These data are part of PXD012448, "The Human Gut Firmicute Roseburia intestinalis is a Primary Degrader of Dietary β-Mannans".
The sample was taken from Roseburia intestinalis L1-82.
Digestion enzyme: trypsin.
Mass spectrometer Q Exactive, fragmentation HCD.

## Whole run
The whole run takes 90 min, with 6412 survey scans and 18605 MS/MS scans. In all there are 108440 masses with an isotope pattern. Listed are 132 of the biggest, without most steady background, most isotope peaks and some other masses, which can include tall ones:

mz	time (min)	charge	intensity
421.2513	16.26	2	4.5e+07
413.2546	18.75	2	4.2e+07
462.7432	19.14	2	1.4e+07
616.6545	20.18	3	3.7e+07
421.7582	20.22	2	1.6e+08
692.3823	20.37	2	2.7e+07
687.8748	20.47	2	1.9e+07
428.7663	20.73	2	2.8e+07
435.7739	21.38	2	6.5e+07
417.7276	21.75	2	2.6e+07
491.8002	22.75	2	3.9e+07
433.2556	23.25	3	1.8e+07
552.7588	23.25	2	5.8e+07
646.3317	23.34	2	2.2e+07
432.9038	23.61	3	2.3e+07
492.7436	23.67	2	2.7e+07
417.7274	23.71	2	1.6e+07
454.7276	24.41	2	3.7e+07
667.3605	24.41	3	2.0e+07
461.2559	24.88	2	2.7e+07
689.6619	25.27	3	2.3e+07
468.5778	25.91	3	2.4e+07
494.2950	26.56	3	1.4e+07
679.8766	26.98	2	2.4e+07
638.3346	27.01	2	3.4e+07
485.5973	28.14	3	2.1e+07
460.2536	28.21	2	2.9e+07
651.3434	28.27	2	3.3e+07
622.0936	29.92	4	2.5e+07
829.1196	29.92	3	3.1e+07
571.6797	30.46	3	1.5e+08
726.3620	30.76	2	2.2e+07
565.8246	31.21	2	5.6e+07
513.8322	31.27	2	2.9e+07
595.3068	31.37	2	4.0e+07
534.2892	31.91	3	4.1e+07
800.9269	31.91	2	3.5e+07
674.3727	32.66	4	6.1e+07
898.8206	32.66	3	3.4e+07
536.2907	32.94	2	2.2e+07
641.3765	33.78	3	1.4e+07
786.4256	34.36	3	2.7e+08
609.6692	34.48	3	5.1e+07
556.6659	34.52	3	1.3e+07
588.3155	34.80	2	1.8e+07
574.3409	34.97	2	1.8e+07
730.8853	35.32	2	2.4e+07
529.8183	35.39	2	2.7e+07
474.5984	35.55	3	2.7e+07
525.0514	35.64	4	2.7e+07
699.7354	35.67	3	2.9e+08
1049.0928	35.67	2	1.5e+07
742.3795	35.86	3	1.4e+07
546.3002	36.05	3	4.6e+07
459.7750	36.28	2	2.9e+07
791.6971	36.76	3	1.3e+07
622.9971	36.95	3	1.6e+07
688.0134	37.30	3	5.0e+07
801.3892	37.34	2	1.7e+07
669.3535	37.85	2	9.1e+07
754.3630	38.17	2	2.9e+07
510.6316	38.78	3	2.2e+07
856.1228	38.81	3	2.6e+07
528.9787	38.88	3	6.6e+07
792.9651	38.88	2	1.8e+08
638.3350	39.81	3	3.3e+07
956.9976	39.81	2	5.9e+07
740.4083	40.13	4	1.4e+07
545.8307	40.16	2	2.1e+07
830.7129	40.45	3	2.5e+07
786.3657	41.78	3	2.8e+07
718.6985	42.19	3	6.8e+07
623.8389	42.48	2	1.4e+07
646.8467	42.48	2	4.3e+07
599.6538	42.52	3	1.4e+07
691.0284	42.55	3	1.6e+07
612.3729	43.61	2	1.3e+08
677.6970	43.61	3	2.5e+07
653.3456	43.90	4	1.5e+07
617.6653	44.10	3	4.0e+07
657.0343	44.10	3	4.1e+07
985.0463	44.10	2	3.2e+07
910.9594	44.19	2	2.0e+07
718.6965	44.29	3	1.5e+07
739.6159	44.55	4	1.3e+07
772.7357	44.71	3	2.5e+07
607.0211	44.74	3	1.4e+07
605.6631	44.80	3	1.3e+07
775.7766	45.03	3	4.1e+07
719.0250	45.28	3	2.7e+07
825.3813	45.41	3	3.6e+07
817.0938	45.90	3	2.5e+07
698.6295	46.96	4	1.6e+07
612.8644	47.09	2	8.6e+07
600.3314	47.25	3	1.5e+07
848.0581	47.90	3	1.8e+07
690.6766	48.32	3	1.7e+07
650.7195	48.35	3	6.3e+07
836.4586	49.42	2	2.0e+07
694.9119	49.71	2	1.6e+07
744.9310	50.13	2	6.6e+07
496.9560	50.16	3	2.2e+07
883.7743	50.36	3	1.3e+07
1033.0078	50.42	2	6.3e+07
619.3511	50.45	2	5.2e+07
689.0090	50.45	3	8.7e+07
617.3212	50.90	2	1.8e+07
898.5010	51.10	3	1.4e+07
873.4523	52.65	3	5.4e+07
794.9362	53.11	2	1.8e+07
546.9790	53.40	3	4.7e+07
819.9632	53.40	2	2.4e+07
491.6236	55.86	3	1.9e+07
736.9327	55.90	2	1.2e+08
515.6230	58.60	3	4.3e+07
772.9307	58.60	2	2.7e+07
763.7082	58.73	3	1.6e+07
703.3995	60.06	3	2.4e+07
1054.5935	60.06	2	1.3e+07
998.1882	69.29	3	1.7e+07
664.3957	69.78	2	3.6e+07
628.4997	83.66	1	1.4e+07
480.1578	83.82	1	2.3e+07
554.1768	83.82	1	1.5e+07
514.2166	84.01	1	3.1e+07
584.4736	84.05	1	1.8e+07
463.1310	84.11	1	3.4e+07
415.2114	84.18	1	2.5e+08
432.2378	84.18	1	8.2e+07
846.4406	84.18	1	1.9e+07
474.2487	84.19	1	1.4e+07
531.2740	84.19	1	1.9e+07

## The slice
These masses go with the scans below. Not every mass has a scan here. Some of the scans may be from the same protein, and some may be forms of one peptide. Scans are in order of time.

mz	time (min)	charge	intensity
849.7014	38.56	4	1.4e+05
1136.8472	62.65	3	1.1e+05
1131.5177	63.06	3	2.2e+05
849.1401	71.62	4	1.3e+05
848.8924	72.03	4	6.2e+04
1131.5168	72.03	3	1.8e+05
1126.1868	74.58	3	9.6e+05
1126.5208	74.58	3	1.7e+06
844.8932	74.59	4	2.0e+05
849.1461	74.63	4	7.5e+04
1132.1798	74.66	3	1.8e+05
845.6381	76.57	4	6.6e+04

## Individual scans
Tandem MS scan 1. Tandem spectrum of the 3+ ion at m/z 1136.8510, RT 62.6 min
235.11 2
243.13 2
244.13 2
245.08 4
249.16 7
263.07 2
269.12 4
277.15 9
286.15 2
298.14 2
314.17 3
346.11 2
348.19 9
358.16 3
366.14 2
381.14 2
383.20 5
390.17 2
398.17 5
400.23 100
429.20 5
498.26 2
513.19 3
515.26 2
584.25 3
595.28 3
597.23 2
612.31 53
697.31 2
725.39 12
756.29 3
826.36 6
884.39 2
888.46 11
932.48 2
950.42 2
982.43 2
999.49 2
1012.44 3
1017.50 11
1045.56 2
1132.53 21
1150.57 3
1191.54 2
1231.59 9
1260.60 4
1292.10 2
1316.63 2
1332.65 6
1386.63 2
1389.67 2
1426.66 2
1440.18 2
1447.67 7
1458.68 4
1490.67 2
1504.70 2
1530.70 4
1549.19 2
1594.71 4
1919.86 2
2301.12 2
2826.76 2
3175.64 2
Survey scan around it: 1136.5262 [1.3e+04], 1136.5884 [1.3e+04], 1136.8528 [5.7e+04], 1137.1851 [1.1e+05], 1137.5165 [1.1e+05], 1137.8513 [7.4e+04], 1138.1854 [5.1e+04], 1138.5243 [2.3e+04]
Best match: ALEDPNGEWGDKIM(+15.99)ELM(+15.99)DTVDEYIPDPQR
Certainty: firm, 99%
From: Elongation factor Tu (tuf, C7GG86)
Explained peaks:
235.11 2 n/a
243.13 2 int LE
244.13 2 int DK
245.08 4 int ED
249.16 7 int YI-CO
263.07 2 int M(+15.99)D
269.12 4 int PNG
277.15 9 int YI
286.15 2 y2-NH3+
298.14 2 n/a
314.17 3 b3+
346.11 2 n/a
348.19 9 n/a
358.16 3 int LED
366.14 2 n/a
381.14 2 n/a
383.20 5 y3-NH3+
390.17 2 int IM(+15.99)E
398.17 5 int PNGE
400.23 100 y3+
429.20 5 b4+
498.26 2 n/a
513.19 3 n/a
515.26 2 y4+
584.25 3 int PNGEW
595.28 3 y5-NH3+
597.23 2 n/a
612.31 53 y5+
697.31 2 b7+
725.39 12 y6+
756.29 3 n/a
826.36 6 b8+
884.39 2 n/a
888.46 11 y7+
932.48 2 n/a
950.42 2 n/a
982.43 2 n/a
999.49 2 y8-H2O+
1012.44 3 b9+
1017.50 11 y8+
1045.56 2 n/a
1132.53 21 y9+
1150.57 3 n/a
1191.54 2 n/a
1231.59 9 y10+
1260.60 4 n/a
1292.10 2 y21++
1316.63 2 n/a
1332.65 6 y11+
1386.63 2 n/a
1389.67 2 n/a
1426.66 2 n/a
1440.18 2 n/a
1447.67 7 y12+
1458.68 4 y25-CH4SO++
1490.67 2 y25++
1504.70 2 n/a
1530.70 4 y13-CH4SO+
1549.19 2 n/a
1594.71 4 y13+
1919.86 2 y16-CH4SO+
2301.12 2 n/a
2826.76 2 n/a
3175.64 2 n/a

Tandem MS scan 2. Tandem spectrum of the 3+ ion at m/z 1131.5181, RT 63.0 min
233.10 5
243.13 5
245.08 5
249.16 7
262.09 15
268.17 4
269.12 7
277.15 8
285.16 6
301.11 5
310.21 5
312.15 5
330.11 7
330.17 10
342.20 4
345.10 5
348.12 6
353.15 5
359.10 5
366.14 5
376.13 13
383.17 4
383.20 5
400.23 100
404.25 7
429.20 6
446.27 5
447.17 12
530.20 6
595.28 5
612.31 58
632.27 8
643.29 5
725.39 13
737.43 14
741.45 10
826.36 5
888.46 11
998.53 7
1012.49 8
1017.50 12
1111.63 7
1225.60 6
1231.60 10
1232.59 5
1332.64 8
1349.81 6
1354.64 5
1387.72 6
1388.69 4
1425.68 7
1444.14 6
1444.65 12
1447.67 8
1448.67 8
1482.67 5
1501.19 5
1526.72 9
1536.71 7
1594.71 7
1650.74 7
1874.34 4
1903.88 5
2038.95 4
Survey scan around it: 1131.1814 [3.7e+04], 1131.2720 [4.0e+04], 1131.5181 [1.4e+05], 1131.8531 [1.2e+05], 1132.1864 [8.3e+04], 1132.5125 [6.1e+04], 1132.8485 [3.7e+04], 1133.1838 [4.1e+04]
Compared with scan 1, this peptide measures about 16.00 Da lighter. Recurring here: scan 1's y5+, y6+, y7+, y8+, y10+, y11+, y12+ and y13+. Shifted by that mass, divided by the ion's charge: scan 1's y25++ to 1482.67.
Best match: ALEDPNGEWGDKIMELM(+15.99)DTVDEYIPDPQR
Certainty: fair, 80%
Alternatives: ALEDPNGEWGDKIM(+15.99)ELMDTVDEYIPDPQR (speculative, 5%)
From: Elongation factor Tu (tuf, C7GG86)
Explained peaks for the leading candidate:
233.10 5 n/a
243.13 5 int LE
245.08 5 int ED
249.16 7 int YI-CO
262.09 15 n/a
268.17 4 n/a
269.12 7 int PNG
277.15 8 int YI
285.16 6 n/a
301.11 5 int NGE
310.21 5 n/a
312.15 5 n/a
330.11 7 n/a
330.17 10 n/a
342.20 4 n/a
345.10 5 n/a
348.12 6 n/a
353.15 5 n/a
359.10 5 n/a
366.14 5 n/a
376.13 13 n/a
383.17 4 n/a
383.20 5 y3-NH3+
400.23 100 y3+
404.25 7 n/a
429.20 6 b4+
446.27 5 n/a
447.17 12 n/a
530.20 6 n/a
595.28 5 y5-NH3+
612.31 58 y5+
632.27 8 n/a
643.29 5 n/a
725.39 13 y6+
737.43 14 n/a
741.45 10 n/a
826.36 5 b8+
888.46 11 y7+
998.53 7 n/a
1012.49 8 n/a
1017.50 12 y8+
1111.63 7 n/a
1225.60 6 n/a
1231.60 10 y10+
1232.59 5 n/a
1332.64 8 y11+
1349.81 6 n/a
1354.64 5 n/a
1387.72 6 n/a
1388.69 4 n/a
1425.68 7 b13+
1444.14 6 n/a
1444.65 12 n/a
1447.67 8 y12+
1448.67 8 y12+ isotope
1482.67 5 y25++
1501.19 5 n/a
1526.72 9 n/a
1536.71 7 n/a
1594.71 7 y13+
1650.74 7 n/a
1874.34 4 n/a
1903.88 5 y16-CH4SO+
2038.95 4 n/a

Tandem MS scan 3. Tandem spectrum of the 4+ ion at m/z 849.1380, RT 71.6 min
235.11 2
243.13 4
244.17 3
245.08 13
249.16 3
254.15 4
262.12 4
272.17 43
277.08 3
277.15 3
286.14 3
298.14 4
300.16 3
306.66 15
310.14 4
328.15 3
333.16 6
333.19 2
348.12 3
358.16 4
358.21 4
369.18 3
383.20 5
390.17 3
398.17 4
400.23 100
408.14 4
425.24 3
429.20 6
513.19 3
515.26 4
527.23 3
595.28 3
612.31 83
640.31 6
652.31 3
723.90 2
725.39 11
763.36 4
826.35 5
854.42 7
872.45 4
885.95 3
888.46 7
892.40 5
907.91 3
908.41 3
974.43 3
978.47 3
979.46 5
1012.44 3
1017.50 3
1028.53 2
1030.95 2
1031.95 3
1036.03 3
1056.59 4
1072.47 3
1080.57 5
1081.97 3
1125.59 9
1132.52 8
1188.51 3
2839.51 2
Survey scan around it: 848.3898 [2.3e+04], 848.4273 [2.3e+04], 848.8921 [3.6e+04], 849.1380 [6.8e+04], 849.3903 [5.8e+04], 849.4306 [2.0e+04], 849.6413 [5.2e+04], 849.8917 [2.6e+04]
Best match: ALEDPNGEWGDKIM(+15.99)ELMDTVDEYIPDPQR as its M+1 isotope
Certainty: fair, 70%
Alternatives: ALEDPNGEWGDKIMELM(+15.99)DTVDEYIPDPQR as its M+1 isotope (speculative, 15%)
From: Elongation factor Tu (tuf, C7GG86)
Explained peaks for the leading candidate:
235.11 2 n/a
243.13 4 int LE
244.17 3 n/a
245.08 13 int ED
249.16 3 int YI-CO
254.15 4 n/a
262.12 4 n/a
272.17 43 n/a
277.08 3 int M(+15.99)E
277.15 3 int YI
286.14 3 n/a
298.14 4 n/a
300.16 3 n/a
306.66 15 y5++
310.14 4 int PDP
328.15 3 n/a
333.16 6 n/a
333.19 2 n/a
348.12 3 int MDT
358.16 4 int LED
358.21 4 n/a
369.18 3 n/a
383.20 5 y3-NH3+
390.17 3 int IM(+15.99)E
398.17 4 int PNGE
400.23 100 y3+
408.14 4 int DEY
425.24 3 n/a
429.20 6 b4+
513.19 3 n/a
515.26 4 y4+
527.23 3 n/a
595.28 3 y5-NH3+
612.31 83 y5+
640.31 6 n/a
652.31 3 n/a
723.90 2 n/a
725.39 11 y6+
763.36 4 n/a
826.35 5 b8+
854.42 7 n/a
872.45 4 n/a
885.95 3 n/a
888.46 7 y7+
892.40 5 n/a
907.91 3 b16++
908.41 3 b16++ isotope
974.43 3 n/a
978.47 3 n/a
979.46 5 n/a
1012.44 3 b9+
1017.50 3 y8+
1028.53 2 n/a
1030.95 2 b18++
1031.95 3 n/a
1036.03 3 n/a
1056.59 4 n/a
1072.47 3 b19-H2O++
1080.57 5 n/a
1081.97 3 n/a
1125.59 9 n/a
1132.52 8 y9+
1188.51 3 b21++
2839.51 2 n/a

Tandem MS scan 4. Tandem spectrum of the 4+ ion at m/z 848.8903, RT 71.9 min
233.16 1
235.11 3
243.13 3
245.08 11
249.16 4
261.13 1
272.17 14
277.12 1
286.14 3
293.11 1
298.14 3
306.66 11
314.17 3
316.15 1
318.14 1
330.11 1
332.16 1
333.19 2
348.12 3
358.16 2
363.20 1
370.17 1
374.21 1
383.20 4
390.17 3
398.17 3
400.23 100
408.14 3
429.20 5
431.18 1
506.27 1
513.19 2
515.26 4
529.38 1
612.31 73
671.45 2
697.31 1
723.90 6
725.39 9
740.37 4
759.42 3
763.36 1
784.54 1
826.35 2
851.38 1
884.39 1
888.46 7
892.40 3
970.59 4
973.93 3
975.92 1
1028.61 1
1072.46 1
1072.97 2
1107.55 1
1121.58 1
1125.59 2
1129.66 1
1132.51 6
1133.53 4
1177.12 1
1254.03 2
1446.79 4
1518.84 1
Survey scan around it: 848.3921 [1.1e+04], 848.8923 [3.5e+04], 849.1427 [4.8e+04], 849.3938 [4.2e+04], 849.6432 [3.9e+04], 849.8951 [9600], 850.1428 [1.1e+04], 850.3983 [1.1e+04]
Compared with scan 1, the neutral mass is about 16.00 Da lighter. Recurring here: scan 1's b4+, b7+, b8+, y3+, y4+, y5+, y6+ and y7+.
Best match: ALEDPNGEWGDKIM(+15.99)ELMDTVDEYIPDPQR
Certainty: fair, 75%
Alternatives: ALEDPNGEWGDKIMELM(+15.99)DTVDEYIPDPQR (speculative, 15%)
From: Elongation factor Tu (tuf, C7GG86)
Explained peaks for the leading candidate:
233.16 1 n/a
235.11 3 n/a
243.13 3 int LE
245.08 11 int ED
249.16 4 n/a
261.13 1 int IM(+15.99)
272.17 14 n/a
277.12 1 n/a
286.14 3 n/a
293.11 1 int EY
298.14 3 int DTV-H2O
306.66 11 y5++
314.17 3 b3+
316.15 1 int DTV
318.14 1 n/a
330.11 1 int MDT-H2O
332.16 1 n/a
333.19 2 n/a
348.12 3 int MDT
358.16 2 int LED
363.20 1 y6++
370.17 1 n/a
374.21 1 n/a
383.20 4 y3-NH3+
390.17 3 int IM(+15.99)E
398.17 3 int PNGE
400.23 100 y3+
408.14 3 int DEY
429.20 5 b4+
431.18 1 int DTVD
506.27 1 n/a
513.19 2 n/a
515.26 4 y4+
529.38 1 n/a
612.31 73 y5+
671.45 2 n/a
697.31 1 b7+
723.90 6 n/a
725.39 9 y6+
740.37 4 n/a
759.42 3 n/a
763.36 1 n/a
784.54 1 n/a
826.35 2 b8+
851.38 1 b15++
884.39 1 n/a
888.46 7 y7+
892.40 3 n/a
970.59 4 n/a
973.93 3 n/a
975.92 1 y16-NH3++
1028.61 1 n/a
1072.46 1 b19-H2O++
1072.97 2 b19-NH3++
1107.55 1 n/a
1121.58 1 n/a
1125.59 2 n/a
1129.66 1 n/a
1132.51 6 n/a
1133.53 4 n/a
1177.12 1 n/a
1254.03 2 n/a
1446.79 4 n/a
1518.84 1 n/a

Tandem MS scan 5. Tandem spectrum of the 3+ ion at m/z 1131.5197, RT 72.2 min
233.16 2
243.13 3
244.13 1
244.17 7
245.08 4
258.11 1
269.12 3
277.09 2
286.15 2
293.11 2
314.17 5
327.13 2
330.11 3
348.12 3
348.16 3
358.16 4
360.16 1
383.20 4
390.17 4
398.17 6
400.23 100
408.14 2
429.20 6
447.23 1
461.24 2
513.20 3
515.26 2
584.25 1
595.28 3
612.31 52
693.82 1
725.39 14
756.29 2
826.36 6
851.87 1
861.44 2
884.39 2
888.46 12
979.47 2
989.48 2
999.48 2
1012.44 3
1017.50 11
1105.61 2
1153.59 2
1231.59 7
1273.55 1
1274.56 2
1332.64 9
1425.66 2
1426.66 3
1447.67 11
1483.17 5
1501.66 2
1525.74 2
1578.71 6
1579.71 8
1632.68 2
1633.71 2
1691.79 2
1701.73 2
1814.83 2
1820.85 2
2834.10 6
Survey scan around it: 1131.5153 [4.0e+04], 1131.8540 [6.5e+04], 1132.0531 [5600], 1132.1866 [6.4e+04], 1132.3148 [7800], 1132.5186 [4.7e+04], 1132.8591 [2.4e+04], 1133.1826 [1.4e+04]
Compared with scan 1, this peptide measures about 15.99 Da lighter. Recurring here: scan 1's y4+, y5+, y6+, y7+, y8+, y10+, y11+ and y12+. Moved by the same mass: scan 1's y13+ to 1578.71.
Best match: ALEDPNGEWGDKIM(+15.99)ELMDTVDEYIPDPQR
Certainty: firm, 99%
From: Elongation factor Tu (tuf, C7GG86)
Explained peaks:
233.16 2 n/a
243.13 3 int LE
244.13 1 int DK
244.17 7 n/a
245.08 4 int ED
258.11 1 n/a
269.12 3 int PNG
277.09 2 int M(+15.99)E
286.15 2 y2-NH3+
293.11 2 int EY
314.17 5 b3+
327.13 2 int DPN
330.11 3 int MDT-H2O
348.12 3 int MDT
348.16 3 n/a
358.16 4 int LED
360.16 1 int LMD
383.20 4 y3-NH3+
390.17 4 int IM(+15.99)E
398.17 6 int PNGE
400.23 100 y3+
408.14 2 int DEY
429.20 6 b4+
447.23 1 n/a
461.24 2 n/a
513.20 3 n/a
515.26 2 y4+
584.25 1 int PNGEW
595.28 3 y5-NH3+
612.31 52 y5+
693.82 1 n/a
725.39 14 y6+
756.29 2 n/a
826.36 6 b8+
851.87 1 n/a
861.44 2 n/a
884.39 2 n/a
888.46 12 y7+
979.47 2 n/a
989.48 2 n/a
999.48 2 y8-H2O+
1012.44 3 b9+
1017.50 11 y8+
1105.61 2 n/a
1153.59 2 n/a
1231.59 7 y10+
1273.55 1 n/a
1274.56 2 n/a
1332.64 9 y11+
1425.66 2 b13+
1426.66 3 b13+ isotope
1447.67 11 y12+
1483.17 5 n/a
1501.66 2 n/a
1525.74 2 n/a
1578.71 6 y13+
1579.71 8 y13+ isotope
1632.68 2 n/a
1633.71 2 n/a
1691.79 2 y14+
1701.73 2 b15+
1814.83 2 b16+
1820.85 2 y15+
2834.10 6 n/a

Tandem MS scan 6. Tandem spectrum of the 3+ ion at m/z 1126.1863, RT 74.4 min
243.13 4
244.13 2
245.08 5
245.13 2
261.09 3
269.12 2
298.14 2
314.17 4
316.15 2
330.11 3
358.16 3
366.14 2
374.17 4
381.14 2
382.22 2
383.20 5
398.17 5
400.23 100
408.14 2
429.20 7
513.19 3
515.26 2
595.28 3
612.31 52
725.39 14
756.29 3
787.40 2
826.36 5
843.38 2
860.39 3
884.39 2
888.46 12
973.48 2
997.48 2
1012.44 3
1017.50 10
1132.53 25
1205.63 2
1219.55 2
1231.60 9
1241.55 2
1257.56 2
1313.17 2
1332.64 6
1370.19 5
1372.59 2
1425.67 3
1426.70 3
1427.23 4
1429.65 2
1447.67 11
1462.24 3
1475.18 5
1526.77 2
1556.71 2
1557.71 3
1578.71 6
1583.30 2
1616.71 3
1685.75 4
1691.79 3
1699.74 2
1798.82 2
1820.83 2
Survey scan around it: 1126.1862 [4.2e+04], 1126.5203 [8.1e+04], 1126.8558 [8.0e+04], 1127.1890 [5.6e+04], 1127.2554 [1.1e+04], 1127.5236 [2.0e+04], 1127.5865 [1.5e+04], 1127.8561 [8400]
Compared with scan 5, the neutral mass is about 16.00 Da lighter. Recurring here: scan 5's y7+, y8+, y10+, y11+, y12+, y13+, y14+ and y15+. Shifted by that mass: scan 5's b15+ to 1685.75, b16+ to 1798.82.
Best match: ALEDPNGEWGDKIMELMDTVDEYIPDPQR
Certainty: firm, 99%
From: Elongation factor Tu (tuf, C7GG86)
Explained peaks:
243.13 4 int LE
244.13 2 int DK
245.08 5 int ED
245.13 2 int IM
261.09 3 int ME
269.12 2 int PNG
298.14 2 int DTV-H2O
314.17 4 b3+
316.15 2 int DTV
330.11 3 n/a
358.16 3 int LED
366.14 2 n/a
374.17 4 int IME
381.14 2 n/a
382.22 2 y3-H2O+
383.20 5 y3-NH3+
398.17 5 int PNGE
400.23 100 y3+
408.14 2 int DEY
429.20 7 b4+
513.19 3 n/a
515.26 2 y4+
595.28 3 y5-NH3+
612.31 52 y5+
725.39 14 y6+
756.29 3 n/a
787.40 2 n/a
826.36 5 b8+
843.38 2 b15++
860.39 3 n/a
884.39 2 n/a
888.46 12 y7+
973.48 2 n/a
997.48 2 n/a
1012.44 3 b9+
1017.50 10 y8+
1132.53 25 y9+
1205.63 2 n/a
1219.55 2 n/a
1231.60 9 y10+
1241.55 2 n/a
1257.56 2 n/a
1313.17 2 n/a
1332.64 6 y11+
1370.19 5 n/a
1372.59 2 n/a
1425.67 3 b13+
1426.70 3 n/a
1427.23 4 n/a
1429.65 2 y12-H2O+
1447.67 11 y12+
1462.24 3 n/a
1475.18 5 n/a
1526.77 2 n/a
1556.71 2 b14+
1557.71 3 b14+ isotope
1578.71 6 y13+
1583.30 2 n/a
1616.71 3 n/a
1685.75 4 b15+
1691.79 3 y14+
1699.74 2 n/a
1798.82 2 b16+
1820.83 2 y15+

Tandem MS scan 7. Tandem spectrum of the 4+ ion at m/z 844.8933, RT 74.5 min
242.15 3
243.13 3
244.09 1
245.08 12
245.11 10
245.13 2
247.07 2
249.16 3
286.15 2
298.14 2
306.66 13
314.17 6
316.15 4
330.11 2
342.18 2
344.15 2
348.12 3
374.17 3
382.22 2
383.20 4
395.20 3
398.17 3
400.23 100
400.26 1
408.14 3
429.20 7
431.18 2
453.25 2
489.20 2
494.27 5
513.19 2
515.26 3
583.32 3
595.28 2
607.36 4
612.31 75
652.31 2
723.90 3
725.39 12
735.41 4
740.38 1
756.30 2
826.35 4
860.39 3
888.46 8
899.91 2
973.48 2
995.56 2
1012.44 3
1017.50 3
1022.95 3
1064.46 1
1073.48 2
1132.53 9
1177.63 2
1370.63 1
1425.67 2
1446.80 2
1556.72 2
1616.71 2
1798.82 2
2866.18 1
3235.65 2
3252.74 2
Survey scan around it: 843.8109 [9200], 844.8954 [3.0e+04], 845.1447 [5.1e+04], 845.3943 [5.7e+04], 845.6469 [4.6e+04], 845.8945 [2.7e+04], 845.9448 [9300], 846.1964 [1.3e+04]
The same neutral mass as scan 6, in a different charge state and at about the same time. Recurring here: that scan's b16+, y3+, y4+, y5+, y6+, y7+, y8+ and y9+.
Best match: ALEDPNGEWGDKIMELMDTVDEYIPDPQR
Certainty: firm, 99%
From: Elongation factor Tu (tuf, C7GG86)
Explained peaks:
242.15 3 n/a
243.13 3 int LE
244.09 1 n/a
245.08 12 int ED
245.11 10 n/a
245.13 2 int IM
247.07 2 int MD
249.16 3 n/a
286.15 2 y2-NH3+
298.14 2 int DTV-H2O
306.66 13 y5++
314.17 6 b3+
316.15 4 int DTV
330.11 2 int MDT-H2O
342.18 2 n/a
344.15 2 int VDE
348.12 3 int MDT
374.17 3 int IME
382.22 2 y3-H2O+
383.20 4 y3-NH3+
395.20 3 n/a
398.17 3 int PNGE
400.23 100 y3+
400.26 1 n/a
408.14 3 int DEY
429.20 7 b4+
431.18 2 int DTVD
453.25 2 n/a
489.20 2 int ELMD
494.27 5 n/a
513.19 2 n/a
515.26 3 y4+
583.32 3 n/a
595.28 2 y5-NH3+
607.36 4 n/a
612.31 75 y5+
652.31 2 n/a
723.90 3 n/a
725.39 12 y6+
735.41 4 n/a
740.38 1 n/a
756.30 2 n/a
826.35 4 b8+
860.39 3 n/a
888.46 8 y7+
899.91 2 b16++
973.48 2 n/a
995.56 2 n/a
1012.44 3 b9+
1017.50 3 y8+
1022.95 3 b18++
1064.46 1 b19-H2O++
1073.48 2 b19++
1132.53 9 y9+
1177.63 2 n/a
1370.63 1 n/a
1425.67 2 b13+
1446.80 2 n/a
1556.72 2 b14+
1616.71 2 n/a
1798.82 2 b16+
2866.18 1 n/a
3235.65 2 n/a
3252.74 2 n/a

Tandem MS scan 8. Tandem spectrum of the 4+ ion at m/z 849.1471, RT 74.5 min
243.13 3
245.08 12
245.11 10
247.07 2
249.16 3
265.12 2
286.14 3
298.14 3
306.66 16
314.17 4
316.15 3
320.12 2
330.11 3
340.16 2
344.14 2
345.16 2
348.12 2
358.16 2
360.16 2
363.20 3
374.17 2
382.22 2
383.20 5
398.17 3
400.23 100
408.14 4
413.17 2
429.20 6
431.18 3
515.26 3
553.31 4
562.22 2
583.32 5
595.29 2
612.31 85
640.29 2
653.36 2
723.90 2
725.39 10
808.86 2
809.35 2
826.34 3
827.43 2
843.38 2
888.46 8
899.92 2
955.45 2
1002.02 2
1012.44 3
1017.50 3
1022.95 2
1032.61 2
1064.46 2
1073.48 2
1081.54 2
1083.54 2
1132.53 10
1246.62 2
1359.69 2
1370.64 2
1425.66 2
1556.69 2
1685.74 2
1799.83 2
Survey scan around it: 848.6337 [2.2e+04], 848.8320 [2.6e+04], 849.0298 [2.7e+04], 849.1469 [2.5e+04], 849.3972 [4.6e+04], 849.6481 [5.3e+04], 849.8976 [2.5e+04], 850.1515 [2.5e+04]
Best match: ALEDPNGEWGDKIMELM(+15.99)DTVDEYIPDPQR as its M+1 isotope
Certainty: firm, 99%
From: Elongation factor Tu (tuf, C7GG86)
Explained peaks:
243.13 3 int LE
245.08 12 int ED
245.11 10 n/a
247.07 2 n/a
249.16 3 n/a
265.12 2 n/a
286.14 3 n/a
298.14 3 int DTV-H2O
306.66 16 y5++
314.17 4 b3+
316.15 3 int DTV
320.12 2 n/a
330.11 3 n/a
340.16 2 n/a
344.14 2 int VDE
345.16 2 n/a
348.12 2 n/a
358.16 2 int LED
360.16 2 n/a
363.20 3 y6++
374.17 2 int IME
382.22 2 y3-H2O+
383.20 5 y3-NH3+
398.17 3 int PNGE
400.23 100 y3+
408.14 4 int DEY
413.17 2 n/a
429.20 6 b4+
431.18 3 int DTVD
515.26 3 y4+
553.31 4 n/a
562.22 2 n/a
583.32 5 n/a
595.29 2 y5-NH3+
612.31 85 y5+
640.29 2 b6+
653.36 2 n/a
723.90 2 n/a
725.39 10 y6+
808.86 2 n/a
809.35 2 n/a
826.34 3 n/a
827.43 2 n/a
843.38 2 b15++
888.46 8 y7+
899.92 2 b16++
955.45 2 n/a
1002.02 2 n/a
1012.44 3 b9+
1017.50 3 y8+
1022.95 2 n/a
1032.61 2 n/a
1064.46 2 n/a
1073.48 2 n/a
1081.54 2 n/a
1083.54 2 n/a
1132.53 10 y9+
1246.62 2 n/a
1359.69 2 n/a
1370.64 2 n/a
1425.66 2 b13+
1556.69 2 b14+
1685.74 2 b15+
1799.83 2 n/a

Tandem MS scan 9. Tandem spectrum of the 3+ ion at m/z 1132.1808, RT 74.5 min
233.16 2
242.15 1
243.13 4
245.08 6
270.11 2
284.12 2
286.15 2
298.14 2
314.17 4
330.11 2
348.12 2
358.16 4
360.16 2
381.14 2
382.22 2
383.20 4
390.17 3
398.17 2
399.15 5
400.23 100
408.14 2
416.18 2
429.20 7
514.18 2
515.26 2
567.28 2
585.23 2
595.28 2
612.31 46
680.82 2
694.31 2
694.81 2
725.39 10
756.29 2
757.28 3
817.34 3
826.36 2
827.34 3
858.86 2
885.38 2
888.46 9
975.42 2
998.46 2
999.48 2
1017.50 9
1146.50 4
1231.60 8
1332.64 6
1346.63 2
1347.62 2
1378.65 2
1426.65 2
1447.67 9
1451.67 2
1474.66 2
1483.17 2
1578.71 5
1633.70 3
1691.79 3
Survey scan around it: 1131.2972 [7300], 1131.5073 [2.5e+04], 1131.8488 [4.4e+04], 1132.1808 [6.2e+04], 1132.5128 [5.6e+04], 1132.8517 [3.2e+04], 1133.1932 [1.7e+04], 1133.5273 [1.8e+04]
Best match: ALEDPN(+0.98)GEWGDKIMELM(+15.99)DTVDEYIPDPQR as its M+1 isotope
Certainty: tentative, 50%
Alternatives: ALEDPNGEWGDKIM(+15.99)ELMDTVDEYIPDPQR as its M+2 isotope (speculative, 35%); something else (speculative, 15%)
From: Elongation factor Tu (tuf, C7GG86)
Explained peaks for the leading candidate:
233.16 2 n/a
242.15 1 n/a
243.13 4 int LE
245.08 6 int ED
270.11 2 int PN(+0.98)G
284.12 2 n/a
286.15 2 y2-NH3+
298.14 2 n/a
314.17 4 b3+
330.11 2 n/a
348.12 2 n/a
358.16 4 int LED
360.16 2 n/a
381.14 2 n/a
382.22 2 y3-H2O+
383.20 4 y3-NH3+
390.17 3 int ELM(+15.99)
398.17 2 n/a
399.15 5 int PN(+0.98)GE
400.23 100 y3+
408.14 2 int DEY
416.18 2 n/a
429.20 7 b4+
514.18 2 n/a
515.26 2 y4+
567.28 2 n/a
585.23 2 int PN(+0.98)GEW
595.28 2 y5-NH3+
612.31 46 y5+
680.82 2 n/a
694.31 2 n/a
694.81 2 n/a
725.39 10 y6+
756.29 2 n/a
757.28 3 n/a
817.34 3 n/a
826.36 2 n/a
827.34 3 b8+
858.86 2 n/a
885.38 2 n/a
888.46 9 y7+
975.42 2 n/a
998.46 2 n/a
999.48 2 y8-H2O+
1017.50 9 y8+
1146.50 4 n/a
1231.60 8 y10+
1332.64 6 y11+
1346.63 2 n/a
1347.62 2 n/a
1378.65 2 n/a
1426.65 2 b13+
1447.67 9 y12+
1451.67 2 n/a
1474.66 2 y25-NH3++
1483.17 2 y25++
1578.71 5 n/a
1633.70 3 n/a
1691.79 3 n/a

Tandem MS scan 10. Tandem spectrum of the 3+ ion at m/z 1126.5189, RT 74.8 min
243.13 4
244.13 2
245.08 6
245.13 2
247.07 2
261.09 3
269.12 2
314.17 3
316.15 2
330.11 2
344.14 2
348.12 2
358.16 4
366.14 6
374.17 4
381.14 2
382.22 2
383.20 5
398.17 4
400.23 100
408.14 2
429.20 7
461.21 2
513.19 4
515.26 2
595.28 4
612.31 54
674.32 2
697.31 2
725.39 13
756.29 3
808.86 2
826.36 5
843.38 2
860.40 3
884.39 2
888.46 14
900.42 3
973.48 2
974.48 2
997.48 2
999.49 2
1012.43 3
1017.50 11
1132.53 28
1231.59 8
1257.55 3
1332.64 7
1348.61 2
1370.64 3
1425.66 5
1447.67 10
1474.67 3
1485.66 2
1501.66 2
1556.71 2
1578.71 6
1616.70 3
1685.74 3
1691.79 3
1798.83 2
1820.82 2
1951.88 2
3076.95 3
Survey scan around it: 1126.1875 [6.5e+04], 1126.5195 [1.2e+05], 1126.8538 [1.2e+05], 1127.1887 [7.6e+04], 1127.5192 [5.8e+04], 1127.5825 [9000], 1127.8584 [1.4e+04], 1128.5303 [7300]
Best match: ALEDPNGEWGDKIMELMDTVDEYIPDPQR as its M+1 isotope
Certainty: firm, 99%
From: Elongation factor Tu (tuf, C7GG86)
Explained peaks:
243.13 4 int LE
244.13 2 int DK
245.08 6 int ED
245.13 2 int IM
247.07 2 int MD
261.09 3 int ME
269.12 2 int PNG
314.17 3 b3+
316.15 2 int DTV
330.11 2 int MDT-H2O
344.14 2 int VDE
348.12 2 int MDT
358.16 4 int LED
366.14 6 n/a
374.17 4 int IME
381.14 2 n/a
382.22 2 y3-H2O+
383.20 5 y3-NH3+
398.17 4 int PNGE
400.23 100 y3+
408.14 2 int DEY
429.20 7 b4+
461.21 2 int LMDT
513.19 4 n/a
515.26 2 y4+
595.28 4 y5-NH3+
612.31 54 y5+
674.32 2 n/a
697.31 2 b7+
725.39 13 y6+
756.29 3 n/a
808.86 2 n/a
826.36 5 b8+
843.38 2 b15++
860.40 3 n/a
884.39 2 n/a
888.46 14 y7+
900.42 3 n/a
973.48 2 n/a
974.48 2 n/a
997.48 2 n/a
999.49 2 y8-H2O+
1012.43 3 b9+
1017.50 11 y8+
1132.53 28 y9+
1231.59 8 y10+
1257.55 3 n/a
1332.64 7 y11+
1348.61 2 n/a
1370.64 3 n/a
1425.66 5 b13+
1447.67 10 y12+
1474.67 3 y25++
1485.66 2 n/a
1501.66 2 n/a
1556.71 2 b14+
1578.71 6 y13+
1616.70 3 n/a
1685.74 3 b15+
1691.79 3 y14+
1798.83 2 b16+
1820.82 2 y15+
1951.88 2 y16+
3076.95 3 n/a

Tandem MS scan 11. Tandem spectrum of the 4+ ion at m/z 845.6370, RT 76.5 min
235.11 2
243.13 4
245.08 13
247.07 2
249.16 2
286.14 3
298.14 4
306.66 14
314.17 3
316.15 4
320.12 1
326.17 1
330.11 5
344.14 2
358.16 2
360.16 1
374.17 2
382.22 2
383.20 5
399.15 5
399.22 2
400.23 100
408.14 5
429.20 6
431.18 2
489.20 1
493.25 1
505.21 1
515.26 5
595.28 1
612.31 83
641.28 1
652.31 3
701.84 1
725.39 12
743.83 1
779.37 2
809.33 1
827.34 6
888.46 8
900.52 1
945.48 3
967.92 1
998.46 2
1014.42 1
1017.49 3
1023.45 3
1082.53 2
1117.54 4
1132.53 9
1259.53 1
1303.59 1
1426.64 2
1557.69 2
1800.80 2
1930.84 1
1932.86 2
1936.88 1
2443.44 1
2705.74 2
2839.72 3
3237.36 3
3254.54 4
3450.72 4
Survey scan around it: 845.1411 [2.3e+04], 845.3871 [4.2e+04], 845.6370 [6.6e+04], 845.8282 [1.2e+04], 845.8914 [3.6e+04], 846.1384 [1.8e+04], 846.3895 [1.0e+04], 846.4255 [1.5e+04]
Best match: ALEDPN(+0.98)GEWGDKIMELMDTVDEYIPDPQR as its M+2 isotope
Certainty: good, 90%
From: Elongation factor Tu (tuf, C7GG86)
Explained peaks:
235.11 2 n/a
243.13 4 int LE
245.08 13 int ED
247.07 2 int MD
249.16 2 n/a
286.14 3 n/a
298.14 4 int DTV-H2O
306.66 14 y5++
314.17 3 b3+
316.15 4 int DTV
320.12 1 n/a
326.17 1 int IPD
330.11 5 n/a
344.14 2 int VDE
358.16 2 int LED
360.16 1 int LMD
374.17 2 int IME
382.22 2 y3-H2O+
383.20 5 y3-NH3+
399.15 5 int PN(+0.98)GE
399.22 2 n/a
400.23 100 y3+
408.14 5 int DEY
429.20 6 b4+
431.18 2 int DTVD
489.20 1 int ELMD
493.25 1 n/a
505.21 1 int MELM
515.26 5 y4+
595.28 1 y5-NH3+
612.31 83 y5+
641.28 1 b6+
652.31 3 n/a
701.84 1 n/a
725.39 12 y6+
743.83 1 n/a
779.37 2 n/a
809.33 1 b8-H2O+
827.34 6 b8+
888.46 8 y7+
900.52 1 n/a
945.48 3 n/a
967.92 1 y16-NH3++
998.46 2 n/a
1014.42 1 n/a
1017.49 3 y8+
1023.45 3 b18++
1082.53 2 n/a
1117.54 4 n/a
1132.53 9 y9+
1259.53 1 n/a
1303.59 1 n/a
1426.64 2 b13+
1557.69 2 b14+
1800.80 2 n/a
1930.84 1 b17+
1932.86 2 n/a
1936.88 1 n/a
2443.44 1 n/a
2705.74 2 n/a
2839.72 3 n/a
3237.36 3 n/a
3254.54 4 n/a
3450.72 4 n/a

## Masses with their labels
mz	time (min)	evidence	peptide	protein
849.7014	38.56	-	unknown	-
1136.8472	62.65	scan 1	ALEDPNGEWGDKIM(+15.99)ELM(+15.99)DTVDEYIPDPQR	tuf
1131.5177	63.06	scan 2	ALEDPNGEWGDKIMELM(+15.99)DTVDEYIPDPQR (site uncertain)	tuf
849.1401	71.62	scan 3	ALEDPNGEWGDKIM(+15.99)ELMDTVDEYIPDPQR as its M+1 isotope (site uncertain)	tuf
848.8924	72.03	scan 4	ALEDPNGEWGDKIM(+15.99)ELMDTVDEYIPDPQR (site uncertain)	tuf
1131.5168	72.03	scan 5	ALEDPNGEWGDKIM(+15.99)ELMDTVDEYIPDPQR	tuf
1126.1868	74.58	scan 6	ALEDPNGEWGDKIMELMDTVDEYIPDPQR	tuf
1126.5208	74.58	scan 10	ALEDPNGEWGDKIMELMDTVDEYIPDPQR as its M+1 isotope	tuf
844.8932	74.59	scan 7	ALEDPNGEWGDKIMELMDTVDEYIPDPQR	tuf
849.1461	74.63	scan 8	ALEDPNGEWGDKIMELM(+15.99)DTVDEYIPDPQR as its M+1 isotope	tuf
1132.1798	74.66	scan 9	ALEDPN(+0.98)GEWGDKIMELM(+15.99)DTVDEYIPDPQR as its M+1 isotope (modification uncertain)	tuf
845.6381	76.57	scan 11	ALEDPN(+0.98)GEWGDKIMELMDTVDEYIPDPQR as its M+2 isotope	tuf